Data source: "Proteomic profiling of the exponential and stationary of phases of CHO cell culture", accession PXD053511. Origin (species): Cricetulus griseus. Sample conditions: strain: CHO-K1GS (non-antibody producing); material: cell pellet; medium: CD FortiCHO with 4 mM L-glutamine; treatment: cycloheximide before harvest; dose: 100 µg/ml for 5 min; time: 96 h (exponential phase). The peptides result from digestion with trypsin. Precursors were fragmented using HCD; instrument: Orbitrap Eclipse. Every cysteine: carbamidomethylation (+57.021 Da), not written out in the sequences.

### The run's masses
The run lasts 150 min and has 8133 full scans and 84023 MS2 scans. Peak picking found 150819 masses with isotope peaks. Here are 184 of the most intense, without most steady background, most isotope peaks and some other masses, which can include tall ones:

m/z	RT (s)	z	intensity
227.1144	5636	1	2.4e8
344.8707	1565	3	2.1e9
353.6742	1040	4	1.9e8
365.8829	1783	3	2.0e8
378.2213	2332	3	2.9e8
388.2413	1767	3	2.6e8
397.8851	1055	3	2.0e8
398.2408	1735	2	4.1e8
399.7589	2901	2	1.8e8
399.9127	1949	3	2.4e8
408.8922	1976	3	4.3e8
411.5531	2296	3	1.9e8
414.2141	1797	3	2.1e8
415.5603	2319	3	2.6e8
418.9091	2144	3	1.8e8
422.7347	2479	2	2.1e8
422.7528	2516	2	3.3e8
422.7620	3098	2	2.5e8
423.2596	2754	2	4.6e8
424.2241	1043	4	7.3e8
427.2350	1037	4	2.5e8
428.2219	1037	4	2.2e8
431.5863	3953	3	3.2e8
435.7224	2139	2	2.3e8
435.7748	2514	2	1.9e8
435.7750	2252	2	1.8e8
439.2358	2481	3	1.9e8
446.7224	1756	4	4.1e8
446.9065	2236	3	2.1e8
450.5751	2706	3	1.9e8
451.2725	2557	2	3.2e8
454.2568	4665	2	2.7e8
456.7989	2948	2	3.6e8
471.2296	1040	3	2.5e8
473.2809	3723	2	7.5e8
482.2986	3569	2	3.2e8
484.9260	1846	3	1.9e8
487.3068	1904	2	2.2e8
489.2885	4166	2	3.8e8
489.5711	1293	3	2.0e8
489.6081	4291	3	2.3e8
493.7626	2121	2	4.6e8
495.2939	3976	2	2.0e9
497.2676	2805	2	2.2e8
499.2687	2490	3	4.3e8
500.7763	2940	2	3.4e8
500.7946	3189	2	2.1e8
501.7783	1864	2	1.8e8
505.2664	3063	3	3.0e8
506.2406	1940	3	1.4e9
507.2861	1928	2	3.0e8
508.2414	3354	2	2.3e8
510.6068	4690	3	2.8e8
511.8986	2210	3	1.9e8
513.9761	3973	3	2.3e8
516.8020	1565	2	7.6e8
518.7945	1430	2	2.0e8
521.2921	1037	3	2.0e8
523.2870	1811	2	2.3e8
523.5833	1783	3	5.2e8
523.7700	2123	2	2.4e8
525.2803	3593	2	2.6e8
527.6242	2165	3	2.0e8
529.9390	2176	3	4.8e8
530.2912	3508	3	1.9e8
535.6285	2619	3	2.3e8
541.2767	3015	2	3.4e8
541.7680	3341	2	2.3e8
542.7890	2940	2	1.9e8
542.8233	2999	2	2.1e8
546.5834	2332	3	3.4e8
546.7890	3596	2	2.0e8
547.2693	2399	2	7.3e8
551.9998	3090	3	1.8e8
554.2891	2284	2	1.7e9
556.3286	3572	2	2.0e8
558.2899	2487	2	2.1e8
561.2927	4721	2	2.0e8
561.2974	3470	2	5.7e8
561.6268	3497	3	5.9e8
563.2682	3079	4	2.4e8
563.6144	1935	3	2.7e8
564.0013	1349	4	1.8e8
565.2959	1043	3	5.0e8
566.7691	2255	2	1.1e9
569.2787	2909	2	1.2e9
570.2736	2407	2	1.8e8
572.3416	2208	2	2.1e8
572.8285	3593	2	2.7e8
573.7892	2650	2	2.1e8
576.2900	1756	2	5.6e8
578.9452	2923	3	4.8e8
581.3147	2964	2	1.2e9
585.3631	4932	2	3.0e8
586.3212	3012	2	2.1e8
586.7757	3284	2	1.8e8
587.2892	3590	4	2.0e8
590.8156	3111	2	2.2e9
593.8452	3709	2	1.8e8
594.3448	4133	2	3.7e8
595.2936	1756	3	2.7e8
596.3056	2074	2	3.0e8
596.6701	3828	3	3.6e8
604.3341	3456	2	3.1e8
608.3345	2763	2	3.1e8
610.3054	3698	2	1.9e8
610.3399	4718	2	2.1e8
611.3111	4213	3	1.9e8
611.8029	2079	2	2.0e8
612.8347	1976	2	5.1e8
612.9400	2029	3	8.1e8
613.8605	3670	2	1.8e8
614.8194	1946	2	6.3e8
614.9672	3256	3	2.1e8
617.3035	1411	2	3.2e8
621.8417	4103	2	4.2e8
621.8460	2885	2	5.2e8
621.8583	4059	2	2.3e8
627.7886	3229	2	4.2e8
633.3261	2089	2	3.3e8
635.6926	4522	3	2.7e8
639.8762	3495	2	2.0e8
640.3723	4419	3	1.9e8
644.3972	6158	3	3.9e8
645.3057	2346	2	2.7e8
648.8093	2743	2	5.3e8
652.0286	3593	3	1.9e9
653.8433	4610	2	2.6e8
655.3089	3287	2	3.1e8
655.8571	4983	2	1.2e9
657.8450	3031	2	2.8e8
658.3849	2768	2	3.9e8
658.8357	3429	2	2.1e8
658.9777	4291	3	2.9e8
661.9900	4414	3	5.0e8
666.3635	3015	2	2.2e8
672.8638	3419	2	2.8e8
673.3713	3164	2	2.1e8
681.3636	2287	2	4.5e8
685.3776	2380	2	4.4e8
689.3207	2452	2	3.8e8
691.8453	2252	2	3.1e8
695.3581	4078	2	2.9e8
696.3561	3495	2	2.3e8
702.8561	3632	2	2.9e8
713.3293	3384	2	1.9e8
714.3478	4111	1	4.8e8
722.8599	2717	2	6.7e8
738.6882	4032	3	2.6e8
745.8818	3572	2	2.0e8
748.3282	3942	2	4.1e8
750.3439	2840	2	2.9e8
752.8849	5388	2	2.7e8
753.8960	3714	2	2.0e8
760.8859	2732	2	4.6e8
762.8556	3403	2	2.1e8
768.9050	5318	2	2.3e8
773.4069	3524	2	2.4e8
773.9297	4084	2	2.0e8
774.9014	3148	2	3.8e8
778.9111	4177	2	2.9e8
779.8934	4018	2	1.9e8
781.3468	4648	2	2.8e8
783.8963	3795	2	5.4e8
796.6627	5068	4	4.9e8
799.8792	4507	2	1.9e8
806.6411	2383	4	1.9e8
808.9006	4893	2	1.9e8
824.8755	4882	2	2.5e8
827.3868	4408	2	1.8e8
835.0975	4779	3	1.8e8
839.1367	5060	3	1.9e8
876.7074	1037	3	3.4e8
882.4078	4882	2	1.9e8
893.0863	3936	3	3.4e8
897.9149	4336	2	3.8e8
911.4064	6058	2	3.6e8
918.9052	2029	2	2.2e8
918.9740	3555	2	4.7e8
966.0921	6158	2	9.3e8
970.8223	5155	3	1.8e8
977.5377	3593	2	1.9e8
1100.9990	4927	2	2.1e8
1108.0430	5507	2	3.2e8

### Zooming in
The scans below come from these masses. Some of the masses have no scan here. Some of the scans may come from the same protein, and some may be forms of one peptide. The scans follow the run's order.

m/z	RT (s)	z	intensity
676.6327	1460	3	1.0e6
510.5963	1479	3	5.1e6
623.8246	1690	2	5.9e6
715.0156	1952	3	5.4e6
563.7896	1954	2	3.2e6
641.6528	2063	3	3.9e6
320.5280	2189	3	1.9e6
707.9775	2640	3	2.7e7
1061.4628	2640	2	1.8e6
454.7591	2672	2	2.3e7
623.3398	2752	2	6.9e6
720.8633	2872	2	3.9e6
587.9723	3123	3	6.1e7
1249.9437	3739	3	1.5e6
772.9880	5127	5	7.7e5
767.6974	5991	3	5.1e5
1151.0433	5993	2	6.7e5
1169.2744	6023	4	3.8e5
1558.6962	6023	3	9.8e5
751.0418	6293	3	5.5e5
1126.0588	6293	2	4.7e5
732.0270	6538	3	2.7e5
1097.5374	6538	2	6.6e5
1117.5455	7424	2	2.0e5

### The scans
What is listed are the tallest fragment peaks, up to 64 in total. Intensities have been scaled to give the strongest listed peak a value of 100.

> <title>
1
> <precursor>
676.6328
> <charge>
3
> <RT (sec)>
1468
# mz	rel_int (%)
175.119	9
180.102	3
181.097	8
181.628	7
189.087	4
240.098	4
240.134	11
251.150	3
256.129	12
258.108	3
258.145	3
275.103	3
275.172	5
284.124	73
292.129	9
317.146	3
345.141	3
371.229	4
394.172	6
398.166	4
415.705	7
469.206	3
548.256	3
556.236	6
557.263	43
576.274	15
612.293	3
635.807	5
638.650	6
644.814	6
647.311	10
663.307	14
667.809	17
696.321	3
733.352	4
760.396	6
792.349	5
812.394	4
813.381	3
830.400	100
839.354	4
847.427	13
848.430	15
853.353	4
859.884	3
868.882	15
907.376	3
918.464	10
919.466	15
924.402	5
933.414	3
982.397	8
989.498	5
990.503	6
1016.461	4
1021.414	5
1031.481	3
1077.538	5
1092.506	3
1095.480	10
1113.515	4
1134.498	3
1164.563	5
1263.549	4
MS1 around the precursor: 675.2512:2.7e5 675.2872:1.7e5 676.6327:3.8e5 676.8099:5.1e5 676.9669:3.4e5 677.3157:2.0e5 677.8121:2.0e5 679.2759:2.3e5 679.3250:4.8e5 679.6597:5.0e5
Ranking:
#1 YQDTEKELNDESGESQR	99%
From: Cell death regulator Aven isoform X2 (Aven, A0A9J7JT49)
Fragment matches:
y1+	175.119
b2-NH3+	275.103
b2+	292.129
y5+	576.274
y6+	663.307
y12++	696.321
y7+	792.349
y15-H2O++	859.884
y15++	868.882
y8+	907.376
y16-NH3++	924.402
y9+	1021.414
y10+	1134.498
y11+	1263.549
Apparently also in the isolation window: STSSAASLASQGER [z=2] - b2+ 189.087, y6+ 647.311, y7+ 760.396, y8+ 847.427, y9+ 918.464, y10+ 989.498

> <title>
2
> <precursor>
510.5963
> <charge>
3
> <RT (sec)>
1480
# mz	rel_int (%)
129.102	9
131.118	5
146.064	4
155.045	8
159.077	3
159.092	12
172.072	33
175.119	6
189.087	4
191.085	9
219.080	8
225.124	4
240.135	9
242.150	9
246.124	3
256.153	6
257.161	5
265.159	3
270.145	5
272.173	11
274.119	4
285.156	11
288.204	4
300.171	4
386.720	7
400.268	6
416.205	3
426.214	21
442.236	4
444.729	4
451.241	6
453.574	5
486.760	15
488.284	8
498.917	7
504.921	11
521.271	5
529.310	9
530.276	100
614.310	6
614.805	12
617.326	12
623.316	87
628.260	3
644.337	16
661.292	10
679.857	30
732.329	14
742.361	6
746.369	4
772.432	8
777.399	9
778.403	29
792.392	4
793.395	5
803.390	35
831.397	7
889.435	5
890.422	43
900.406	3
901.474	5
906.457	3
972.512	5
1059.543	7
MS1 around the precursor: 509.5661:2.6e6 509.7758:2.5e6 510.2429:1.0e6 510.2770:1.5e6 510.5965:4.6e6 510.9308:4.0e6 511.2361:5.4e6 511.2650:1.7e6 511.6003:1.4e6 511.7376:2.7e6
Ranking:
#1 GNLWSAEKDEKPR	99%
From: Anillin (Anln, A0A9J7JNQ8)
Fragment matches:
b2-NH3+	155.045
int(SA)	159.077
imm W	159.092
b2+	172.072
y1+	175.119
int(WS-CO)	246.124
y4-H2O++	256.153
a3+	257.161
y4++	265.159
y2+	272.173
int(WS)	274.119
b3+	285.156
int(LW)	300.171
y6++	386.720
y3+	400.268
y7-H2O++	442.236
y7++	451.241
y11+++	453.574
y8++	486.760
p-NH3+++	504.921
y9-H2O++	521.271
y4+	529.310
y9++	530.276
y10-H2O++	614.310
y10-NH3++	614.805
y10++	623.316
y5+	644.337
y11++	679.857
y6+	772.432
y7+	901.474
y8+	972.512
y9+	1059.543
Apparently also in the isolation window: MSGEEAEIR [z=2] - b2+ 219.080, y2+ 288.204, y4+ 488.284, y5+ 617.326, y6+ 746.369, y7+ 803.390, y8+ 890.422

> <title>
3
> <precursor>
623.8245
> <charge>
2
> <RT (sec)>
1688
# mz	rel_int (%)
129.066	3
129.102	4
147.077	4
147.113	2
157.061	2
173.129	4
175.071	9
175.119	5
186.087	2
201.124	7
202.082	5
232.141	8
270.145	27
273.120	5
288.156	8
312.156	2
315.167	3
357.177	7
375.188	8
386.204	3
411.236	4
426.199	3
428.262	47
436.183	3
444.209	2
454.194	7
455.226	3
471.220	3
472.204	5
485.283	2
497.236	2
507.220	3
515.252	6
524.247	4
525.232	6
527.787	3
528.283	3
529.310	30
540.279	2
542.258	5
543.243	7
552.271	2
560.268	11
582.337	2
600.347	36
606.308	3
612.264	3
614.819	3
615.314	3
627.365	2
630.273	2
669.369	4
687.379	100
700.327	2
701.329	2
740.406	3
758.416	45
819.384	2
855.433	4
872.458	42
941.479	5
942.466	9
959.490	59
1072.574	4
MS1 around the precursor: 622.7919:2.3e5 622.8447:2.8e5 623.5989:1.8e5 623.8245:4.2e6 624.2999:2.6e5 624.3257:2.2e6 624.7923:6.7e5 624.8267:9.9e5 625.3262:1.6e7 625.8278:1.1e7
Ranking:
#1 SSLSNASATPVGR	99%
From: Anillin (Anln, A0A9J7JNQ8)
Fragment matches:
a2+	147.077
b2-H2O+	157.061
int(SL-CO)	173.129
b2+	175.071
y1+	175.119
int(NA)	186.087
int(SL)	201.124
int(SN)	202.082
y2+	232.141
b3-H2O+	270.145
int(SNA)	273.120
b3+	288.156
int(LSN)	315.167
b4-H2O+	357.177
b4+	375.188
int(LSNA)	386.204
y4-NH3+	411.236
y4+	428.262
b5-H2O+	471.220
b5-NH3+	472.204
y11-H2O++	527.787
y11-NH3++	528.283
y5+	529.310
b6-H2O+	542.258
b6-NH3+	543.243
b6+	560.268
y6-H2O+	582.337
y6+	600.347
p-H2O++	614.819
p-NH3++	615.314
b7-NH3+	630.273
y7-H2O+	669.369
y7+	687.379
b8-H2O+	700.327
y8-H2O+	740.406
y8+	758.416
b9+	819.384
y9-NH3+	855.433
y9+	872.458
y10-H2O+	941.479
y10-NH3+	942.466
y10+	959.490
y11+	1072.574

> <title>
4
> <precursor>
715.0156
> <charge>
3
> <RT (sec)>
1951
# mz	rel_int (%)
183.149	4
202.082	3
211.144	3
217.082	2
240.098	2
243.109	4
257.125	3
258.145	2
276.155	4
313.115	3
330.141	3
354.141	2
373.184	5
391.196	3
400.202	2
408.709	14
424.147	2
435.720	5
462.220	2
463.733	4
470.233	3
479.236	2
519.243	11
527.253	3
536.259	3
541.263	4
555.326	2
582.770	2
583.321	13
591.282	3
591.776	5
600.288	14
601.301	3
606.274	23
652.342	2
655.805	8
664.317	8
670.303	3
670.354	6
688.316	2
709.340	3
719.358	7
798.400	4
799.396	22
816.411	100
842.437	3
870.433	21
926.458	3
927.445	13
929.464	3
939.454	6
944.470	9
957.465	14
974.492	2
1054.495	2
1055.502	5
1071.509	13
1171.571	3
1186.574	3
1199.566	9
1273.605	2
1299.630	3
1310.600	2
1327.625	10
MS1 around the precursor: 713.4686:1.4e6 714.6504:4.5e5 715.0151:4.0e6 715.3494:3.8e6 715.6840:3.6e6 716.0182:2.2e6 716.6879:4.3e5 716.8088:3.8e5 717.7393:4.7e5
Ranking:
#1 SREPLSEASNQQPLSGGEEK	99%
From: Anillin (Anln, A0A9J7JNQ8)
Fragment matches:
int(PL-CO)	183.149
int(SN)	202.082
int(PL)	211.144
int(SE)	217.082
int(NQ)	243.109
int(QQ)	257.125
y2-H2O+	258.145
y2+	276.155
int(SNQ)	330.141
b3+	373.184
b7-H2O++	391.196
b7++	400.202
y8++	408.709
b8++	435.720
y4+	462.220
y9-H2O++	463.733
b4+	470.233
b9++	479.236
y5+	519.243
b10-H2O++	527.253
b10++	536.259
int(PLSGGE)	541.263
a5+	555.326
b5+	583.321
b11-H2O++	591.282
b11-NH3++	591.776
b11++	600.288
y6+	606.274
b6-H2O+	652.342
b12-NH3++	655.805
b12++	664.317
b6+	670.354
p-NH3+++	709.340
y7+	719.358
y8-H2O+	798.400
b7+	799.396
y8+	816.411
a8+	842.437
b8+	870.433
y9-H2O+	926.458
y9-NH3+	927.445
a9+	929.464
b9-H2O+	939.454
y9+	944.470
b9+	957.465
y10-NH3+	1055.502
b10+	1071.509
a11+	1171.571
y11+	1186.574
b11+	1199.566
y12+	1273.605
a12+	1299.630
b12-NH3+	1310.600
b12+	1327.625

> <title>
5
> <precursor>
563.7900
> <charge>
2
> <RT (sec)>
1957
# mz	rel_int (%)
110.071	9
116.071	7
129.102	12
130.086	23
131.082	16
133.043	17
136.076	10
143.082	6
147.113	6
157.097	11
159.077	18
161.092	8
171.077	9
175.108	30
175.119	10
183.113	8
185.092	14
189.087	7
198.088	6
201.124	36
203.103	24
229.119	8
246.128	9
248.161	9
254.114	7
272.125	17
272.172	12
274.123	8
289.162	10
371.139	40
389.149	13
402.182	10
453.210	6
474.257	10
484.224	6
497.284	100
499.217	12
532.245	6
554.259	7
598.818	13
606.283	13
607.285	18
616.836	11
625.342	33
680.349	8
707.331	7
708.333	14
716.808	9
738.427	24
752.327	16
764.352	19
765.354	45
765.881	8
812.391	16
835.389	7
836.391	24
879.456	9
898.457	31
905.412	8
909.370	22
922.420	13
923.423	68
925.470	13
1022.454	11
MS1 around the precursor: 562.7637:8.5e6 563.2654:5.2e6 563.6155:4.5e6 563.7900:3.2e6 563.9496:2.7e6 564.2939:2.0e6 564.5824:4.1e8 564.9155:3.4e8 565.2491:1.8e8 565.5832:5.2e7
Ranking:
#1 EVCLQPQPR	99%
From: Anillin (Anln, A0A9J7JNQ8)
Fragment matches:
imm C(cam)	133.043
y1+	175.119
a2+	201.124
b2+	229.119
y2+	272.172
b3-H2O+	371.139
b3+	389.149
int(CLQ)	402.182
b4-H2O+	484.224
y4+	497.284
y5+	625.342
y6+	738.427
y7+	898.457
Apparently also in the isolation window: TTSAGTGGMWR [z=2] - b2+ 203.103, y5+ 606.283, y6+ 707.331, y7+ 764.352, y8+ 835.389, y9+ 922.420

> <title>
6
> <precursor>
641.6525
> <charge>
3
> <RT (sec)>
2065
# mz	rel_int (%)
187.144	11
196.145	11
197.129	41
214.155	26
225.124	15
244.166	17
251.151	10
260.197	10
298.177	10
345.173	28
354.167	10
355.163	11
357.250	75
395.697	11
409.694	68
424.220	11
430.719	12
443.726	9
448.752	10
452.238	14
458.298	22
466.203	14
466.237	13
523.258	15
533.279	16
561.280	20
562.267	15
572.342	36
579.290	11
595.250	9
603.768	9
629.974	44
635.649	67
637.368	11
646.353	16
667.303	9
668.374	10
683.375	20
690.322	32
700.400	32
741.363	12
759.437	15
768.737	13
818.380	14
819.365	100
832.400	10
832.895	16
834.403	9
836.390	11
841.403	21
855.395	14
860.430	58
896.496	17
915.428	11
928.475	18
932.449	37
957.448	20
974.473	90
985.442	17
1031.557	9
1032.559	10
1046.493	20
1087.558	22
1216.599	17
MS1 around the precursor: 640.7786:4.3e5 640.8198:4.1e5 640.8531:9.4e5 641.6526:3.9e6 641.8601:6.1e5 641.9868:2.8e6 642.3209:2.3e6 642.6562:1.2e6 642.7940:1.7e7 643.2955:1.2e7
Ranking:
#1 QLEAHQEINCQNTPLK	99%
From: Anillin (Anln, A0A9J7JNQ8)
Fragment matches:
a2+	214.155
b2-NH3+	225.124
y2+	260.197
b6-H2O++	345.173
b3-NH3+	354.167
y3+	357.250
b7-H2O++	409.694
b4-H2O+	424.220
y7++	430.719
y4+	458.298
int(EAHQ)	466.203
b8-H2O++	466.237
b9-H2O++	523.258
b5-H2O+	561.280
b5-NH3+	562.267
y5+	572.342
b5+	579.290
b10-NH3++	603.768
p-H2O+++	635.649
b11-H2O++	667.303
y6-NH3+	683.375
b6-NH3+	690.322
y6+	700.400
y12++	741.363
b7-H2O+	818.380
b7-NH3+	819.365
y14-H2O++	832.400
y14-NH3++	832.895
b7+	836.390
y14++	841.403
y7+	860.430
b8-NH3+	932.449
y8-NH3+	957.448
y8+	974.473
b9-NH3+	1046.493
y9+	1087.558
y10+	1216.599

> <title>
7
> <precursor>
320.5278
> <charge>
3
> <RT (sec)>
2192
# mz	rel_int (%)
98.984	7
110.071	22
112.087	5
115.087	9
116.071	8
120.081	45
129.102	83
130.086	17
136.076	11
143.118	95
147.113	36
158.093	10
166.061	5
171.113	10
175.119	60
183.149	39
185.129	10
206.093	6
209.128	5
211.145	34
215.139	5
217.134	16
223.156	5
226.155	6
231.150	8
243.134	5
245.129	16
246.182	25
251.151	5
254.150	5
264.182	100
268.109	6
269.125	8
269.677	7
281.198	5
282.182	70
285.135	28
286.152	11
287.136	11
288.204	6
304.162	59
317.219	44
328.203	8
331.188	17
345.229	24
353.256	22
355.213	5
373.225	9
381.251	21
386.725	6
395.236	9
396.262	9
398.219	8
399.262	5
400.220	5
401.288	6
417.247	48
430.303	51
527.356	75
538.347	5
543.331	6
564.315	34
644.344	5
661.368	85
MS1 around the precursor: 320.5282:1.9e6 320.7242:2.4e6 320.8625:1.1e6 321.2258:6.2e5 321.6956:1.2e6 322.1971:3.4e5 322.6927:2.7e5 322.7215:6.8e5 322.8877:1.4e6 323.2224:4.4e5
Ranking:
#1 GIKPFLER	99%
From: Anillin (Anln, A0A9J7JNQ8)
Fragment matches:
imm R-NH3	112.087
imm F	120.081
a2+	143.118
y1-NH3+	158.093
b2+	171.113
y1+	175.119
y3++	209.128
int(LE-CO)	215.139
int(PF-CO)	217.134
int(KP)	226.155
int(LE)	243.134
int(PF)	245.129
b3-H2O+	281.198
b3-NH3+	282.182
y2-H2O+	286.152
y2-NH3+	287.136
y2+	304.162
y5++	331.188
int(KPF)	373.225
y6-NH3++	386.725
y6++	395.236
b4+	396.262
y3-NH3+	400.220
y3+	417.247
b5+	543.331
y4+	564.315
y5-NH3+	644.344
y5+	661.368

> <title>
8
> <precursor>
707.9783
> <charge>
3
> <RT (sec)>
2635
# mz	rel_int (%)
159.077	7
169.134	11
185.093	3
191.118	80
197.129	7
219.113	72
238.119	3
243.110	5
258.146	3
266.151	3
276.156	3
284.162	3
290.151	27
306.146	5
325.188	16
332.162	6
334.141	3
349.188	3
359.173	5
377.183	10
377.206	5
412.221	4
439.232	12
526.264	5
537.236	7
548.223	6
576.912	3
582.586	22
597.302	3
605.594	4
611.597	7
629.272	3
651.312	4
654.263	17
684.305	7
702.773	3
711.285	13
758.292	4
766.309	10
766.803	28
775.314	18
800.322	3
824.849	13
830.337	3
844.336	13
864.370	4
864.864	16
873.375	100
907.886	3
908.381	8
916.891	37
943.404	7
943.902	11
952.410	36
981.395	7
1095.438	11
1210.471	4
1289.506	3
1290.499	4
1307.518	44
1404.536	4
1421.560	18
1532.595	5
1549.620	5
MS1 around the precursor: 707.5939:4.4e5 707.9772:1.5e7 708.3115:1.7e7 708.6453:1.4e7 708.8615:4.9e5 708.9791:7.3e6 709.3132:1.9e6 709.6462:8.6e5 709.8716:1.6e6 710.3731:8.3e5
Ranking:
#1 AFASPVQNPDNHCFCTEK	99%
From: Platelet glycoprotein 4 (Cd36, A0A061IQI3)
Fragment matches:
int(AS)	159.077
int(PV-CO)	169.134
int(SP)	185.093
a2+	191.118
int(PV)	197.129
b2+	219.113
int(QN)	243.110
y2-H2O+	258.146
int(SPV-H2O)	266.151
y2+	276.156
int(SPV)	284.162
b3+	290.151
int(FAS)	306.146
int(PVQ)	325.188
y5-NH3++	334.141
a4+	349.188
b4-H2O+	359.173
b4+	377.183
y3+	377.206
int(SPVQ)	412.221
int(PVQN)	439.232
y4+	537.236
y8++	548.223
y15+++	611.597
int(PVQNPD)	651.312
y10++	654.263
y5+	684.305
y11-NH3++	702.773
y11++	711.285
y12-H2O++	766.309
y12-NH3++	766.803
y12++	775.314
y13++	824.849
y6+	844.336
y15-H2O++	907.886
y15-NH3++	908.381
y15++	916.891
y16-H2O++	943.404
y16-NH3++	943.902
y16++	952.410
y7+	981.395
y8+	1095.438
y9+	1210.471
y10-H2O+	1289.506
y10-NH3+	1290.499
y10+	1307.518
y11-NH3+	1404.536
y11+	1421.560
y12-NH3+	1532.595
y12+	1549.620

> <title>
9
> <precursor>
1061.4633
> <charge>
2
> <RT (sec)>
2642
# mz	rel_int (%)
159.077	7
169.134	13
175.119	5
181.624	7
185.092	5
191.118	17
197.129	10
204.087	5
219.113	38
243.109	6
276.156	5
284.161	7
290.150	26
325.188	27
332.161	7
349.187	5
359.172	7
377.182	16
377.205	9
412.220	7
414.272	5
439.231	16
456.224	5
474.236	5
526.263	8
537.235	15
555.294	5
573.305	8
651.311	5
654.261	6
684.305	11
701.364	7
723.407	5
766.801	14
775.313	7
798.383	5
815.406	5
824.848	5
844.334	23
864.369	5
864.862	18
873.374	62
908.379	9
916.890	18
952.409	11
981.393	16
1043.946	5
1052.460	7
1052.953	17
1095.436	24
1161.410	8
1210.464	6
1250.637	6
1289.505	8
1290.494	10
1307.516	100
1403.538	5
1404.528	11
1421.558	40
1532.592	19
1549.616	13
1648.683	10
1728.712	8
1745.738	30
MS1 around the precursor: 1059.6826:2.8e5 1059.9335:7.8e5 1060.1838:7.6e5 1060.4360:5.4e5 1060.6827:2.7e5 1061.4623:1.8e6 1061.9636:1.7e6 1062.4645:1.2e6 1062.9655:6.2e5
The same neutral mass as scan 8, in a different charge state and at about the same time. The peaks in common include that scan's y10+, y10++, y11+, y12+, y12++, y13++, y15++ and y16++.
Ranking:
#1 AFASPVQNPDNHCFCTEK	99%
From: Platelet glycoprotein 4 (Cd36, A0A061IQI3)
Fragment matches:
int(AS)	159.077
int(PV-CO)	169.134
int(SP)	185.092
a2+	191.118
int(PV)	197.129
b2+	219.113
int(QN)	243.109
y2+	276.156
int(SPV)	284.161
b3+	290.150
int(PVQ)	325.188
a4+	349.187
b4-H2O+	359.172
b4+	377.182
y3+	377.205
int(SPVQ)	412.220
int(PVQN)	439.231
b5-H2O+	456.224
b5+	474.236
y4+	537.235
b6-H2O+	555.294
b6+	573.305
int(PVQNPD)	651.311
y10++	654.261
y5+	684.305
b7+	701.364
y12-NH3++	766.801
y12++	775.313
b8-NH3+	798.383
b8+	815.406
y13++	824.848
y6+	844.334
y15-NH3++	908.379
y15++	916.890
y16++	952.409
y7+	981.393
p-H2O++	1052.460
p-NH3++	1052.953
y8+	1095.436
y9+	1210.464
y10-H2O+	1289.505
y10-NH3+	1290.494
y10+	1307.516
y11-H2O+	1403.538
y11-NH3+	1404.528
y11+	1421.558
y12-NH3+	1532.592
y12+	1549.616
y13+	1648.683

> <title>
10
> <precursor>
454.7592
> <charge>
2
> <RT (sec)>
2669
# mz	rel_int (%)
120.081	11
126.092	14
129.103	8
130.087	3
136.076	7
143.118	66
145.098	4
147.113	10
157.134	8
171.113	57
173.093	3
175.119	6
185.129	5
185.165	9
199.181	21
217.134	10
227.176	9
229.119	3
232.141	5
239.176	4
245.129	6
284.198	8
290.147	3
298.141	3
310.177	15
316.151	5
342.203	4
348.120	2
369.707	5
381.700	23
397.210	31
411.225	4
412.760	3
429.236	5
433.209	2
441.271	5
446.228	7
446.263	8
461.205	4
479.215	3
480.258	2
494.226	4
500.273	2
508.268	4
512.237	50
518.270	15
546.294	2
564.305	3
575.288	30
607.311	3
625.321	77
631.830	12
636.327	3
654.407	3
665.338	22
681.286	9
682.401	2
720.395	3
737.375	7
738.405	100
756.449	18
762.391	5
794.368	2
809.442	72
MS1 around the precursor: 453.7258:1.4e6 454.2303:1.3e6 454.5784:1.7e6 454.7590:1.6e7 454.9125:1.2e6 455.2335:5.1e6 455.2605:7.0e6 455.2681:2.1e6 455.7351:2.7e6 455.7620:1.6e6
Ranking:
#1 VAIIDSYK	99%
From: Platelet glycoprotein 4 (Cd36, A0A061IQI3)
Fragment matches:
y1-H2O+	129.103
y1-NH3+	130.087
imm Y	136.076
a2+	143.118
y1+	147.113
int(AI-CO)	157.134
b2+	171.113
int(AI)	185.129
int(II-CO)	199.181
int(II)	227.176
int(ID)	229.119
b3+	284.198
int(IDS-H2O)	298.141
y2+	310.177
int(IDS)	316.151
int(IID)	342.203
y6++	369.707
y3+	397.210
int(IIDS)	429.236
int(IDSY)	479.215
y4-H2O+	494.226
y4+	512.237
y5-H2O+	607.311
y5+	625.321
y6-H2O+	720.395
y6+	738.405
y7+	809.442

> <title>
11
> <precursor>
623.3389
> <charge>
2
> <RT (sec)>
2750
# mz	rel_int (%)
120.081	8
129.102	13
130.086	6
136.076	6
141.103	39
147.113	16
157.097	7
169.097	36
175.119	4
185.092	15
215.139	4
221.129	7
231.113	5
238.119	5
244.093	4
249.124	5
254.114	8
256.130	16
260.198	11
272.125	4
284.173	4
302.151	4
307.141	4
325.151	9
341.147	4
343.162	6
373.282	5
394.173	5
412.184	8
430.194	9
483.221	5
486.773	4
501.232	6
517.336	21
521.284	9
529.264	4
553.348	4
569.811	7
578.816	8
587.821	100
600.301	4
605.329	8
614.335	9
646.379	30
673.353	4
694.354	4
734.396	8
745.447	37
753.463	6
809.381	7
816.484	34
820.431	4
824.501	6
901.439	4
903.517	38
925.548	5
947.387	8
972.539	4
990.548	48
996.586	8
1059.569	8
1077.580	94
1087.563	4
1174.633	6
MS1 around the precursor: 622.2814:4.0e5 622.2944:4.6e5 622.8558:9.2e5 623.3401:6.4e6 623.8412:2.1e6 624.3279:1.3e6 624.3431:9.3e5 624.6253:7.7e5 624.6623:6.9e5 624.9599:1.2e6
Ranking:
#1 APSSSAVEGSLLK	99%
From: Anillin (Anln, A0A9J7JNQ8)
Fragment matches:
y1-H2O+	129.102
y1-NH3+	130.086
a2+	141.103
y1+	147.113
int(PS-CO)	157.097
b2+	169.097
int(PS)	185.092
b3-H2O+	238.119
int(PSS-H2O)	254.114
b3+	256.130
y2+	260.198
int(PSS)	272.125
b4-H2O+	325.151
b4+	343.162
y3+	373.282
b5-H2O+	412.184
b5+	430.194
b6-H2O+	483.221
y10-H2O++	486.773
b6+	501.232
y5+	517.336
int(PSSSAV)	529.264
y12-H2O++	578.816
y12++	587.821
b7+	600.301
p-H2O++	614.335
y6+	646.379
y7+	745.447
y8+	816.484
y9+	903.517
y10-H2O+	972.539
y10+	990.548
y11-H2O+	1059.569
y11+	1077.580
y12+	1174.633

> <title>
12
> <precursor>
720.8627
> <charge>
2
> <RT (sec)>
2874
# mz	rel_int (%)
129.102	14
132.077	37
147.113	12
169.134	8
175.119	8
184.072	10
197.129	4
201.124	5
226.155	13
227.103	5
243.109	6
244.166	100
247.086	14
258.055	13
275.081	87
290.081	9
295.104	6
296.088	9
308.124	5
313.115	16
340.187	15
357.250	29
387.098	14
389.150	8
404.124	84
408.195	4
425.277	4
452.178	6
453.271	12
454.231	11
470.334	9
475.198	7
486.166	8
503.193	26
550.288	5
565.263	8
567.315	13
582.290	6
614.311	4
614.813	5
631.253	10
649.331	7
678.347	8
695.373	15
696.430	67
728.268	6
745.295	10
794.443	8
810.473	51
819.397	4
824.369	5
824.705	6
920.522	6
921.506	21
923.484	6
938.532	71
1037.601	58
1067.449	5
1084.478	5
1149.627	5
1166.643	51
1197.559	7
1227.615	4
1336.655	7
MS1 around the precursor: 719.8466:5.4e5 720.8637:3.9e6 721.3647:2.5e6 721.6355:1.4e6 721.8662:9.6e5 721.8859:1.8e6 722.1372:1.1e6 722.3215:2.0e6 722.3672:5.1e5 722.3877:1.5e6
Ranking:
#1 NCEVQNPELLPK	99%
From: Anillin (Anln, A0A9J7JNQ8)
Fragment matches:
y1-H2O+	129.102
y1+	147.113
y2-H2O+	226.155
int(PE)	227.103
int(QN)	243.109
y2+	244.166
a2+	247.086
b2-NH3+	258.055
b2+	275.081
int(CE)	290.081
int(PEL)	340.187
y3+	357.250
b3-NH3+	387.098
int(CEV)	389.150
b3+	404.124
int(PELL)	453.271
int(NPEL)	454.231
y4+	470.334
a4+	475.198
b4-NH3+	486.166
b4+	503.193
b5+	631.253
y6+	696.430
b6-NH3+	728.268
b6+	745.295
y7+	810.473
y8-H2O+	920.522
y8-NH3+	921.506
y8+	938.532
y9+	1037.601
b9-NH3+	1067.449
b9+	1084.478
y10-NH3+	1149.627
y10+	1166.643
b10+	1197.559

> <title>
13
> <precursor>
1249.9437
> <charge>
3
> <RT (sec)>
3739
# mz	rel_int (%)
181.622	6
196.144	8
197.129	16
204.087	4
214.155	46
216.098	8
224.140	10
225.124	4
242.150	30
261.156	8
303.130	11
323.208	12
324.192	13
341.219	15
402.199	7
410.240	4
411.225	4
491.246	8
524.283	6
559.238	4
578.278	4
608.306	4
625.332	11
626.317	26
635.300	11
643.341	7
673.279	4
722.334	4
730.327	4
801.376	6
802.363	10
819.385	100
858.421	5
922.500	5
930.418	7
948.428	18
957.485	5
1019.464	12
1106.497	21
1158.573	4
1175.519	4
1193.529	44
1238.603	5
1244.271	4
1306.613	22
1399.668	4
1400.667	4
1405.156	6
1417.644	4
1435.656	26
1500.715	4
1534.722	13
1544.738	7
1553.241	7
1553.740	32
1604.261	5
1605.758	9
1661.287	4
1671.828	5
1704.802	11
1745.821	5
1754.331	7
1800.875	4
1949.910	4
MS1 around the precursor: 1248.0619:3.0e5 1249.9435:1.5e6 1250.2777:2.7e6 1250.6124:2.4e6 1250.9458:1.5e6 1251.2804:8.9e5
Ranking:
#1 QIVSNTPSISETDKVAENQTAVEISSAEPSGSTENK	99%
From: Anillin (Anln, A0A9J7JNQ8)
Fragment matches:
a2+	214.155
int(NT)	216.098
b2-H2O+	224.140
b2-NH3+	225.124
b2+	242.150
y2+	261.156
int(SNT)	303.130
b3-H2O+	323.208
b3-NH3+	324.192
b3+	341.219
int(VSNT)	402.199
b4-H2O+	410.240
b4-NH3+	411.225
y4+	491.246
b5-H2O+	524.283
int(PSGSTE)	559.238
y5+	578.278
b6-H2O+	625.332
b6-NH3+	626.317
y6+	635.300
b6+	643.341
y7+	722.334
y8-H2O+	801.376
y8-NH3+	802.363
y8+	819.385
b9-H2O+	922.500
y9-H2O+	930.418
y9+	948.428
b18++	957.485
y10+	1019.464
y11+	1106.497
y12-H2O+	1175.519
y12+	1193.529
p-NH3+++	1244.271
y13+	1306.613
y14-H2O+	1417.644
y14+	1435.656
y15+	1534.722
y30-NH3++	1544.738
y30++	1553.241
y16+	1605.758

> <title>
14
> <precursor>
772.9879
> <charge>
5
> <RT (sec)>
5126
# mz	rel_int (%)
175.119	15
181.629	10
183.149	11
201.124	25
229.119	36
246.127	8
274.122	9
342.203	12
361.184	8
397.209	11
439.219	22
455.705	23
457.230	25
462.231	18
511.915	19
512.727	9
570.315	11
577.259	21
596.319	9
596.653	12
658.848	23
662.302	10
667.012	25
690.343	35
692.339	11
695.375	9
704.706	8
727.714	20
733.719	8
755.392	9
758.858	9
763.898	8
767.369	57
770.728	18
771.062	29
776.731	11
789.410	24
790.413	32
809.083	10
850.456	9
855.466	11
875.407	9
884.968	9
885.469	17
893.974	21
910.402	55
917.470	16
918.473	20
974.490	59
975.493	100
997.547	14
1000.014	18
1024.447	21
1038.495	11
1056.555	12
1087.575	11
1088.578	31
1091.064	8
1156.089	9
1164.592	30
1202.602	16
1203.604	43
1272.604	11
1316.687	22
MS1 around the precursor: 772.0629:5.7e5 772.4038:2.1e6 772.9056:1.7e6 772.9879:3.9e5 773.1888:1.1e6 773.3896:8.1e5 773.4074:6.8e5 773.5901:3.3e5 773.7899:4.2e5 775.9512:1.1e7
Ranking:
#1 (-17.03)-QGRPVYISLPHFLHASPDISEPIEGLNPNEEEHR	90%
From: Platelet glycoprotein 4 (Cd36, A0A061IQI3)
Fragment matches:
y1+	175.119
int(PIEG)	397.209
y7++	455.705
y13+++	511.915
y8++	512.727
b16+++	596.319
b16+++ isotope	596.653
y11++	662.302
b18+++	667.012
b19+++	704.706
b20+++	733.719
y13-NH3++	758.858
y13++	767.369
b21+++	776.731
b22+++	809.083
b15++	850.456
y15++	875.407
b16-H2O++	884.968
b16-NH3++	885.469
b16++	893.974
y7+	910.402
b9+	997.547
b18++	1000.014
y8+	1024.447
b19++	1056.555
b20-H2O++	1091.064
b21-NH3++	1156.089
b21++	1164.592
Apparently also in the isolation window: EVLDLGQVLDTGER [z=2] - b2+ 229.119, b3+ 342.203, y3+ 361.184, b4+ 457.230, y4+ 462.231, b5+ 570.315, y5+ 577.259, y6+ 690.343, b7+ 755.392, y7+ 789.410, y8+ 917.470, y9+ 974.490, y10+ 1087.575, y11+ 1202.602

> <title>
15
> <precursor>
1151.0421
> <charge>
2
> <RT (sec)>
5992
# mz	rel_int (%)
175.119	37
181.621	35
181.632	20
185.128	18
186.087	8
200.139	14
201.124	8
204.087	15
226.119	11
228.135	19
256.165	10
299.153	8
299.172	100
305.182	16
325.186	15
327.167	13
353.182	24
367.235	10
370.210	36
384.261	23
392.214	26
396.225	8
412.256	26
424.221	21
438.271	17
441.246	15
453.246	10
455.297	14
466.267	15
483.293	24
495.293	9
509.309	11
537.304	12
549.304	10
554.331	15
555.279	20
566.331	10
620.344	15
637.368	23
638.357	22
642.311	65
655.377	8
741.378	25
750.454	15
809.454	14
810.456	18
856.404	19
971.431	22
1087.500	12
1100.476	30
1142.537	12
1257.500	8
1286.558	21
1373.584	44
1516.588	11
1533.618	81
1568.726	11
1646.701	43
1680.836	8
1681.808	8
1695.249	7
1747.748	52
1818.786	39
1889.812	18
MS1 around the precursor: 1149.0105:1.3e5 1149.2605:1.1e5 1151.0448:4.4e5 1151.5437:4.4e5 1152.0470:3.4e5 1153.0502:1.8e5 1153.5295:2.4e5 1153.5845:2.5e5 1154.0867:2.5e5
Ranking:
#1 LANLAATICSWEDDVSYSSAK	99%
From: Anillin (Anln, A0A9J7JNQ8)
Fragment matches:
b2+	185.128
int(AN)	186.087
y2-H2O+	200.139
y2-NH3+	201.124
int(NL)	228.135
int(LAA)	256.165
b3+	299.172
y3+	305.182
int(ANLA)	370.210
a4+	384.261
y4+	392.214
b4+	412.256
a5+	455.297
b5-NH3+	466.267
b5+	483.293
b6-NH3+	537.304
b6+	554.331
y5+	555.279
b7-H2O+	637.368
b7-NH3+	638.357
y6+	642.311
b7+	655.377
y7+	741.378
b8-H2O+	750.454
y8+	856.404
y9+	971.431
y10+	1100.476
y11+	1286.558
y12+	1373.584
y13-NH3+	1516.588
y13+	1533.618
y14+	1646.701
y15+	1747.748
y16+	1818.786
y17+	1889.812

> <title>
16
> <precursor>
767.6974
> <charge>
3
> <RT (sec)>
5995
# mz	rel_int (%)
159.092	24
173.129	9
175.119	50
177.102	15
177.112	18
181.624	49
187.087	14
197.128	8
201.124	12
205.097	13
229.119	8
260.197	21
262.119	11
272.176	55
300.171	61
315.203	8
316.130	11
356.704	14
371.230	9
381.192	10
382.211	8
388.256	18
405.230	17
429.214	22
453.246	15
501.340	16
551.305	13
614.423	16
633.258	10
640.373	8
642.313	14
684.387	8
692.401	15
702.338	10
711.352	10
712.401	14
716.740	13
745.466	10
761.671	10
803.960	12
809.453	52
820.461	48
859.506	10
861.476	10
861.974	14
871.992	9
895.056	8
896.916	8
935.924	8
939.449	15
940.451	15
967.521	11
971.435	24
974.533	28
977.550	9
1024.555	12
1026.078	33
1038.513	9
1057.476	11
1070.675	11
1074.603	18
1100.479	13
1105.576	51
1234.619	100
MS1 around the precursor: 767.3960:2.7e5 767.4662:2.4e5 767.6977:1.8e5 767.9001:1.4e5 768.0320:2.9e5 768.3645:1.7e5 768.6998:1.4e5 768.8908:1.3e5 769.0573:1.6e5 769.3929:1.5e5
Same neutral mass as scan 15, in a different charge state and at about the same time. Recurring here: that scan's y6+, y9+ and y10+.
Ranking:
#1 LANLAATICSWEDDVSYSSAK	60%
From: Anillin (Anln, A0A9J7JNQ8), if the peptide is right
Fragment matches:
imm W	159.092
y2-NH3+	201.124
y6+	642.313
y9+	971.435
y10+	1100.479

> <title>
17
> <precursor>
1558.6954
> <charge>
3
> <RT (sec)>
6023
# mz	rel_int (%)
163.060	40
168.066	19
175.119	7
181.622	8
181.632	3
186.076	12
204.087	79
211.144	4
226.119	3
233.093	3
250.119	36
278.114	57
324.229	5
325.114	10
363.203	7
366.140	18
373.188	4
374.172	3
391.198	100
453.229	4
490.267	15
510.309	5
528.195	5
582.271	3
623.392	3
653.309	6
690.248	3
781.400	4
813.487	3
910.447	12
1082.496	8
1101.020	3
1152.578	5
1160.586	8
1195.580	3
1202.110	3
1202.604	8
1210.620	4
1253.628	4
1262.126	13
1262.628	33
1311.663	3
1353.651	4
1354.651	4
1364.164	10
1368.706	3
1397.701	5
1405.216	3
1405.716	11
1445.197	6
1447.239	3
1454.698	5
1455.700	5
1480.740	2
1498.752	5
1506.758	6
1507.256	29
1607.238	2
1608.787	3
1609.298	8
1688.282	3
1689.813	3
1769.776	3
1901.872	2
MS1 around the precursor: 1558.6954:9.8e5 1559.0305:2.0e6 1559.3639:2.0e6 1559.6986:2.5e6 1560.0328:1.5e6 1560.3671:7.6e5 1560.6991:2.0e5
Ranking:
#1 NYIVPILWLN(+1864.63)ETGTIGDEKAEMFR	90%
From: Platelet glycoprotein 4 (Cd36, A0A061IQI3)
Fragment matches:
HexNAc-2H2O oxonium	168.066
y1+	175.119
HexNAc-H2O oxonium	186.076
HexNAc oxonium	204.087
int(PI)	211.144
a2+	250.119
b2+	278.114
int(PIL)	324.229
a3+	363.203
HexHexNAc oxonium	366.140
b3-H2O+	373.188
b3-NH3+	374.172
b3+	391.198
y3+	453.229
b4+	490.267
int(PILW)	510.309
Hex2HexNAc oxonium	528.195
y4+	582.271
int(PILWL)	623.392
y5+	653.309
y6+	781.400
b7+	813.487
y7+	910.447
y9+	1082.496
y20++	1160.586
y10+	1195.580
y12+	1353.651
y12+ isotope	1354.651
Y0++	1405.216
y13+	1454.698
y13+ isotope	1455.700
Y1++	1506.758

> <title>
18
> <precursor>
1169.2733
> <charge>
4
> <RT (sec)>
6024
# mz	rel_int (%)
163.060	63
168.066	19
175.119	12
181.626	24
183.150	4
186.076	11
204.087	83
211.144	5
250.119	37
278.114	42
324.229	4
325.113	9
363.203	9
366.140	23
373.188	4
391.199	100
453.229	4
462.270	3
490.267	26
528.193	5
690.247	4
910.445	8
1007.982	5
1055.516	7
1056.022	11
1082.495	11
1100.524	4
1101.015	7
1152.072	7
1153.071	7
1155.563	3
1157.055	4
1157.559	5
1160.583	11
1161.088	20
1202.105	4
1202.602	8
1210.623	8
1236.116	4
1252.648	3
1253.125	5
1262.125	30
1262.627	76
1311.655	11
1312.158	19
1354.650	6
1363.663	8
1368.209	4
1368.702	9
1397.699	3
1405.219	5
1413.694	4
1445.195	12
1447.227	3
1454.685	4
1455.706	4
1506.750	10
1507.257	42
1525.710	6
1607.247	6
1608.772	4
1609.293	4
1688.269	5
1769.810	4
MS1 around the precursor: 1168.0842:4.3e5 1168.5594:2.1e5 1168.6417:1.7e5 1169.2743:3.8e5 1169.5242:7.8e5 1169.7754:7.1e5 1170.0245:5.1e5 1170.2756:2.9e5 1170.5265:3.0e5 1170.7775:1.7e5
Ranking:
#1 NYIVPILWLN(+1864.63)ETGTIGDEKAEMFR	90%
From: Platelet glycoprotein 4 (Cd36, A0A061IQI3)
Fragment matches:
HexNAc-2H2O oxonium	168.066
y1+	175.119
int(PI-CO)	183.150
HexNAc-H2O oxonium	186.076
HexNAc oxonium	204.087
int(PI)	211.144
a2+	250.119
b2+	278.114
int(PIL)	324.229
a3+	363.203
HexHexNAc oxonium	366.140
b3-H2O+	373.188
b3+	391.199
y3+	453.229
a4+	462.270
b4+	490.267
Hex2HexNAc oxonium	528.193
y7+	910.445
y18++	1055.516
y18++ isotope	1056.022
y9+	1082.495
y20-NH3++	1152.072
y20++	1160.583
y20++ isotope	1161.088
b22-NH3++	1236.116
Y0++	1405.219
y13+	1454.685
Y1++	1506.750

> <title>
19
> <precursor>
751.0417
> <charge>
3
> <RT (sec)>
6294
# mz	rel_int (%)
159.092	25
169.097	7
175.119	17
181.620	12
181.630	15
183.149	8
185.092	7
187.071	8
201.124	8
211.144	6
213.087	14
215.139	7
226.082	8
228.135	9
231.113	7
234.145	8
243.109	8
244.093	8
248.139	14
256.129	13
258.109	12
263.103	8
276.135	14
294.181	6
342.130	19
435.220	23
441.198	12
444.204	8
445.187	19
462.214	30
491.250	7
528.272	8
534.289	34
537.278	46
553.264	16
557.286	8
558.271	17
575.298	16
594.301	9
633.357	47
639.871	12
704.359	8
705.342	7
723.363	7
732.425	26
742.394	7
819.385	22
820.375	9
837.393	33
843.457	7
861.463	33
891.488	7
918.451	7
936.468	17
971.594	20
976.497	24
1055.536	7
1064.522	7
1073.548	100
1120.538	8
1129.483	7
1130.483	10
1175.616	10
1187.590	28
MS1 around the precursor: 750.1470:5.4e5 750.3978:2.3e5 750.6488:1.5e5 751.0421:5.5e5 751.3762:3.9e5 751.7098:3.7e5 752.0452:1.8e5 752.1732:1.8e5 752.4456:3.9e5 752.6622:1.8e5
Ranking:
#1 QFWIFDVQNPDEVVVNSSK	99%
From: Platelet glycoprotein 4 (Cd36, A0A061IQI3)
Fragment matches:
imm W	159.092
int(PD-CO)	185.092
int(PD)	213.087
int(VQ)	228.135
y2+	234.145
int(QN)	243.109
a2+	248.139
int(FD)	263.103
b2+	276.135
int(PDE)	342.130
y4+	435.220
int(PDEV)	441.198
b3-H2O+	444.204
b3-NH3+	445.187
b3+	462.214
y10-H2O++	528.272
y5+	534.289
y10++	537.278
b4-H2O+	557.286
b4-NH3+	558.271
b4+	575.298
y11++	594.301
y6+	633.357
b5-H2O+	704.359
b5-NH3+	705.342
y7+	732.425
b6-H2O+	819.385
b6-NH3+	820.375
b6+	837.393
y8-H2O+	843.457
y8+	861.463
b7-H2O+	918.451
b7+	936.468
y9+	976.497
y10-H2O+	1055.536
b8+	1064.522
y10+	1073.548
y11+	1187.590

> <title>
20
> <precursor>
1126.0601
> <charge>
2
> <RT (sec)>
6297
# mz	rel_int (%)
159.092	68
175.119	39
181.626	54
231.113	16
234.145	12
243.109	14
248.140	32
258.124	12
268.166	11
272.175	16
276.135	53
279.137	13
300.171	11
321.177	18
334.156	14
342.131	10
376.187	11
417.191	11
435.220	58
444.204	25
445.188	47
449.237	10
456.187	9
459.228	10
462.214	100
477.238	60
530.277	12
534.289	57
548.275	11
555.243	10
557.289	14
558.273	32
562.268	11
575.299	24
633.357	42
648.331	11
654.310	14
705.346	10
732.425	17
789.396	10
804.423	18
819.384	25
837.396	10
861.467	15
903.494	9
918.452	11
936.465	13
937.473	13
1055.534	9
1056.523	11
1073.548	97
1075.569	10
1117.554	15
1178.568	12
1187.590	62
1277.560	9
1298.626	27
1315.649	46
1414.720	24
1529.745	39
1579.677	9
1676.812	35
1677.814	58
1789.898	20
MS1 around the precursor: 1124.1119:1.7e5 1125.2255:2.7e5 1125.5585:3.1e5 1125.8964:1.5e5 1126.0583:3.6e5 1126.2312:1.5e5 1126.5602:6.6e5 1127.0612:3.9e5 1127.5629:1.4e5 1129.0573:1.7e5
Same neutral mass as scan 19, in a different charge state and at about the same time. The peaks in common include that scan's y2+, y4+, y5+, y6+, y7+, y8+, y10+ and y11+.
Ranking:
#1 QFWIFDVQNPDEVVVNSSK	99%
From: Platelet glycoprotein 4 (Cd36, A0A061IQI3)
Fragment matches:
imm W	159.092
y2+	234.145
int(QN)	243.109
a2+	248.140
b2-H2O+	258.124
int(WI-CO)	272.175
b2+	276.135
int(WI)	300.171
y3+	321.177
int(FW)	334.156
int(PDE)	342.131
int(IFD)	376.187
y4+	435.220
b3-H2O+	444.204
b3-NH3+	445.188
b3+	462.214
y5+	534.289
b4-H2O+	557.289
b4-NH3+	558.273
int(WIFD)	562.268
b4+	575.299
y6+	633.357
b5-NH3+	705.346
y7+	732.425
b6-H2O+	819.384
b6+	837.396
y8+	861.467
b7-H2O+	918.452
b7+	936.465
b7+ isotope	937.473
y10-H2O+	1055.534
y10-NH3+	1056.523
y10+	1073.548
b9+	1178.568
y11+	1187.590
y12-NH3+	1298.626
y12+	1315.649
y13+	1414.720
y14+	1529.745
y15+	1676.812
y15+ isotope	1677.814
y16+	1789.898

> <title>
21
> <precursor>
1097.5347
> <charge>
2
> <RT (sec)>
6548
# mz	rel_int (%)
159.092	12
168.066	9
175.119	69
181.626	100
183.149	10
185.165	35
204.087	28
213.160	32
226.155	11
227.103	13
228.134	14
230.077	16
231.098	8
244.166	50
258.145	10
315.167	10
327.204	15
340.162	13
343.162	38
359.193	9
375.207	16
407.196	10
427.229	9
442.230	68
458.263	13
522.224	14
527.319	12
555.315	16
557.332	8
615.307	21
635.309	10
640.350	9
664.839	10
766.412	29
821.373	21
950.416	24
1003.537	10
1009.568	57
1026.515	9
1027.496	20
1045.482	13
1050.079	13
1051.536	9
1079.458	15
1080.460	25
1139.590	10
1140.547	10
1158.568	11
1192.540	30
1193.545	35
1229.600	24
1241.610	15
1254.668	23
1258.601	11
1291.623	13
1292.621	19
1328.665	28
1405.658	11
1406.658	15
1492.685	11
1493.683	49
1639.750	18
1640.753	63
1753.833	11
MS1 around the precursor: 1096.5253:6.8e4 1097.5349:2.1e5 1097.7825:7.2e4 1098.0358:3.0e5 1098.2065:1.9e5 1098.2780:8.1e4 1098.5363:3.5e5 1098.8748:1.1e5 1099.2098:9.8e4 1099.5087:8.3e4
Ranking:
#1 VINDIFSNVLEEGELDMEK	99%
From: Anillin (Anln, A0A9J7JNQ8)
Fragment matches:
a2+	185.165
b2+	213.160
y2-H2O+	258.145
b3+	327.204
int(IND)	343.162
y3+	407.196
b4+	442.230
y4+	522.224
a5+	527.319
b5+	555.315
y5+	635.309
y7+	821.373
y8+	950.416
y9+	1079.458
y10+	1192.540
y10+ isotope	1193.545
y12+	1405.658
y12+ isotope	1406.658
y13+	1492.685
y14+	1639.750

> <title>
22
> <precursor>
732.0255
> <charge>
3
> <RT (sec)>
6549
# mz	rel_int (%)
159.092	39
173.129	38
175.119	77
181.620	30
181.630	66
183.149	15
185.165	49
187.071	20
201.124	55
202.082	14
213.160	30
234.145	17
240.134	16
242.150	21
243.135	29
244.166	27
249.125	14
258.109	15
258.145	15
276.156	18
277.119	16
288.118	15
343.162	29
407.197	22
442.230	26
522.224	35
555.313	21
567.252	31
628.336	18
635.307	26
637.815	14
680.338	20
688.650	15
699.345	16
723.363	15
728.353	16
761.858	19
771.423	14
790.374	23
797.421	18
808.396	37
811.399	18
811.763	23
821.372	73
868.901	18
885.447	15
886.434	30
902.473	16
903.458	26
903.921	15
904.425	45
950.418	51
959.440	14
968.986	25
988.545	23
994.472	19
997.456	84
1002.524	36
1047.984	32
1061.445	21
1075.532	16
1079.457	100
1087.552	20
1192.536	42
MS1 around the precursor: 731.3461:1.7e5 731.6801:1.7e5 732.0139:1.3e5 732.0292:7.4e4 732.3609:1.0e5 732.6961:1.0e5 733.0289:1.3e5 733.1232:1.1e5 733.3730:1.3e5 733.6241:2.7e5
The same neutral mass as scan 21, at another charge and at about the same time. The peaks in common include that scan's b5+, y3+, y4+, y5+, y7+, y8+, y9+ and y10+.
Ranking:
#1 VINDIFSNVLEEGELDMEK	99%
From: Anillin (Anln, A0A9J7JNQ8)
Fragment matches:
a2+	185.165
b2+	213.160
y2-H2O+	258.145
y2+	276.156
int(IND)	343.162
y3+	407.197
b4+	442.230
y4+	522.224
b5+	555.313
y5+	635.307
y7+	821.372
b8-H2O+	885.447
b8-NH3+	886.434
b8+	903.458
y8+	950.418
b9+	1002.524
y9-H2O+	1061.445
y9+	1079.457
y10+	1192.536

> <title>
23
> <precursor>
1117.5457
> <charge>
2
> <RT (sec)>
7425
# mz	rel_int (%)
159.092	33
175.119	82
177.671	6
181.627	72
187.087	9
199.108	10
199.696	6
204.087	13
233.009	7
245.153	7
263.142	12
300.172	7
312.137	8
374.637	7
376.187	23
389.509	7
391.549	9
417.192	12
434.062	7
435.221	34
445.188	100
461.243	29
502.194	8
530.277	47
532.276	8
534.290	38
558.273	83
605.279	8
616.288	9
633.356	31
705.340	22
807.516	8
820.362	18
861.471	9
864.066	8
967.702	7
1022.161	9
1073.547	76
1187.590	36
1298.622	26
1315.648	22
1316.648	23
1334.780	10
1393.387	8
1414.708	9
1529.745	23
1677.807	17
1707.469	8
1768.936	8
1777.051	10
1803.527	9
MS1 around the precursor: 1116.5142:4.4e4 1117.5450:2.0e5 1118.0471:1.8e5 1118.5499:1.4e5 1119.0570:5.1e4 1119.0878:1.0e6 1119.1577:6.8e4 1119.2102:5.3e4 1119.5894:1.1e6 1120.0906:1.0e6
Compared with scan 19, the neutral mass is about 17.03 Da lighter. Shared peaks include that scan's y4+, y5+, y6+, y8+, y10+ and y11+. Shifted by that mass: that scan's b3+ to 445.188, b4+ to 558.273, b6+ to 820.362.
Ranking:
#1 (-17.03)-QFWIFDVQNPDEVVVNSSK	99%
From: Platelet glycoprotein 4 (Cd36, A0A061IQI3)
Fragment matches:
imm W	159.092
int(WI)	300.172
int(IFD)	376.187
a3+	417.192
y4+	435.221
b3+	445.188
a4+	530.277
y5+	534.290
b4+	558.273
y6+	633.356
b5+	705.340
b6+	820.362
y8+	861.471
y10+	1073.547
y11+	1187.590
y12-NH3+	1298.622
y12+	1315.648
y12+ isotope	1316.648
y13+	1414.708
y14+	1529.745

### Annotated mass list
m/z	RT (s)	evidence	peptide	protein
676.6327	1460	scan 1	YQDTEKELNDESGESQR	Aven
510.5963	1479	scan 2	GNLWSAEKDEKPR	Anln
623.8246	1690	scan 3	SSLSNASATPVGR	Anln
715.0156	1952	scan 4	SREPLSEASNQQPLSGGEEK	Anln
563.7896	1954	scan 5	EVCLQPQPR	Anln
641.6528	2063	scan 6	QLEAHQEINCQNTPLK	Anln
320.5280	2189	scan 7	GIKPFLER	Anln
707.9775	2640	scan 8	AFASPVQNPDNHCFCTEK	Cd36
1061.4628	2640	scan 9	AFASPVQNPDNHCFCTEK	Cd36
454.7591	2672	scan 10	VAIIDSYK	Cd36
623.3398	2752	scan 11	APSSSAVEGSLLK	Anln
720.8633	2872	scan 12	NCEVQNPELLPK	Anln
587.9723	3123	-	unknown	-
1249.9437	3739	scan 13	QIVSNTPSISETDKVAENQTAVEISSAEPSGSTENK	Anln
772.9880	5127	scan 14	(-17.03)-QGRPVYISLPHFLHASPDISEPIEGLNPNEEEHR	Cd36
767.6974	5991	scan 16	LANLAATICSWEDDVSYSSAK (uncertain)	Anln, if the peptide is right
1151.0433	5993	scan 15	LANLAATICSWEDDVSYSSAK	Anln
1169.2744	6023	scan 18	NYIVPILWLN(+1864.63)ETGTIGDEKAEMFR	Cd36
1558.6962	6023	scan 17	NYIVPILWLN(+1864.63)ETGTIGDEKAEMFR	Cd36
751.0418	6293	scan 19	QFWIFDVQNPDEVVVNSSK	Cd36
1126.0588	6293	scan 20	QFWIFDVQNPDEVVVNSSK	Cd36
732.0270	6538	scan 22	VINDIFSNVLEEGELDMEK	Anln
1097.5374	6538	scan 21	VINDIFSNVLEEGELDMEK	Anln
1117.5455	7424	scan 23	(-17.03)-QFWIFDVQNPDEVVVNSSK	Cd36

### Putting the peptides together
- Scans 2, 3, 4, 5, 6, 7, 11, 12, 13, 15, 21 and 22: 11 peptides of Anillin (Anln, A0A9J7JNQ8). These scans cover residues 40-59, 185-197, 201-221, 271-283, 308-319, 350-358, 368-375, 444-456, 459-474, 477-512 and 563-581 of its 1139 residues. Scan 16 may belong here too.
- Scans 8, 9, 10, 14, 17, 18, 19, 20 and 23: 5 peptides of Platelet glycoprotein 4 (Cd36, A0A061IQI3). These scans cover residues 64-82, 224-231, 299-316, 335-368 and 408-431 of its 472 residues.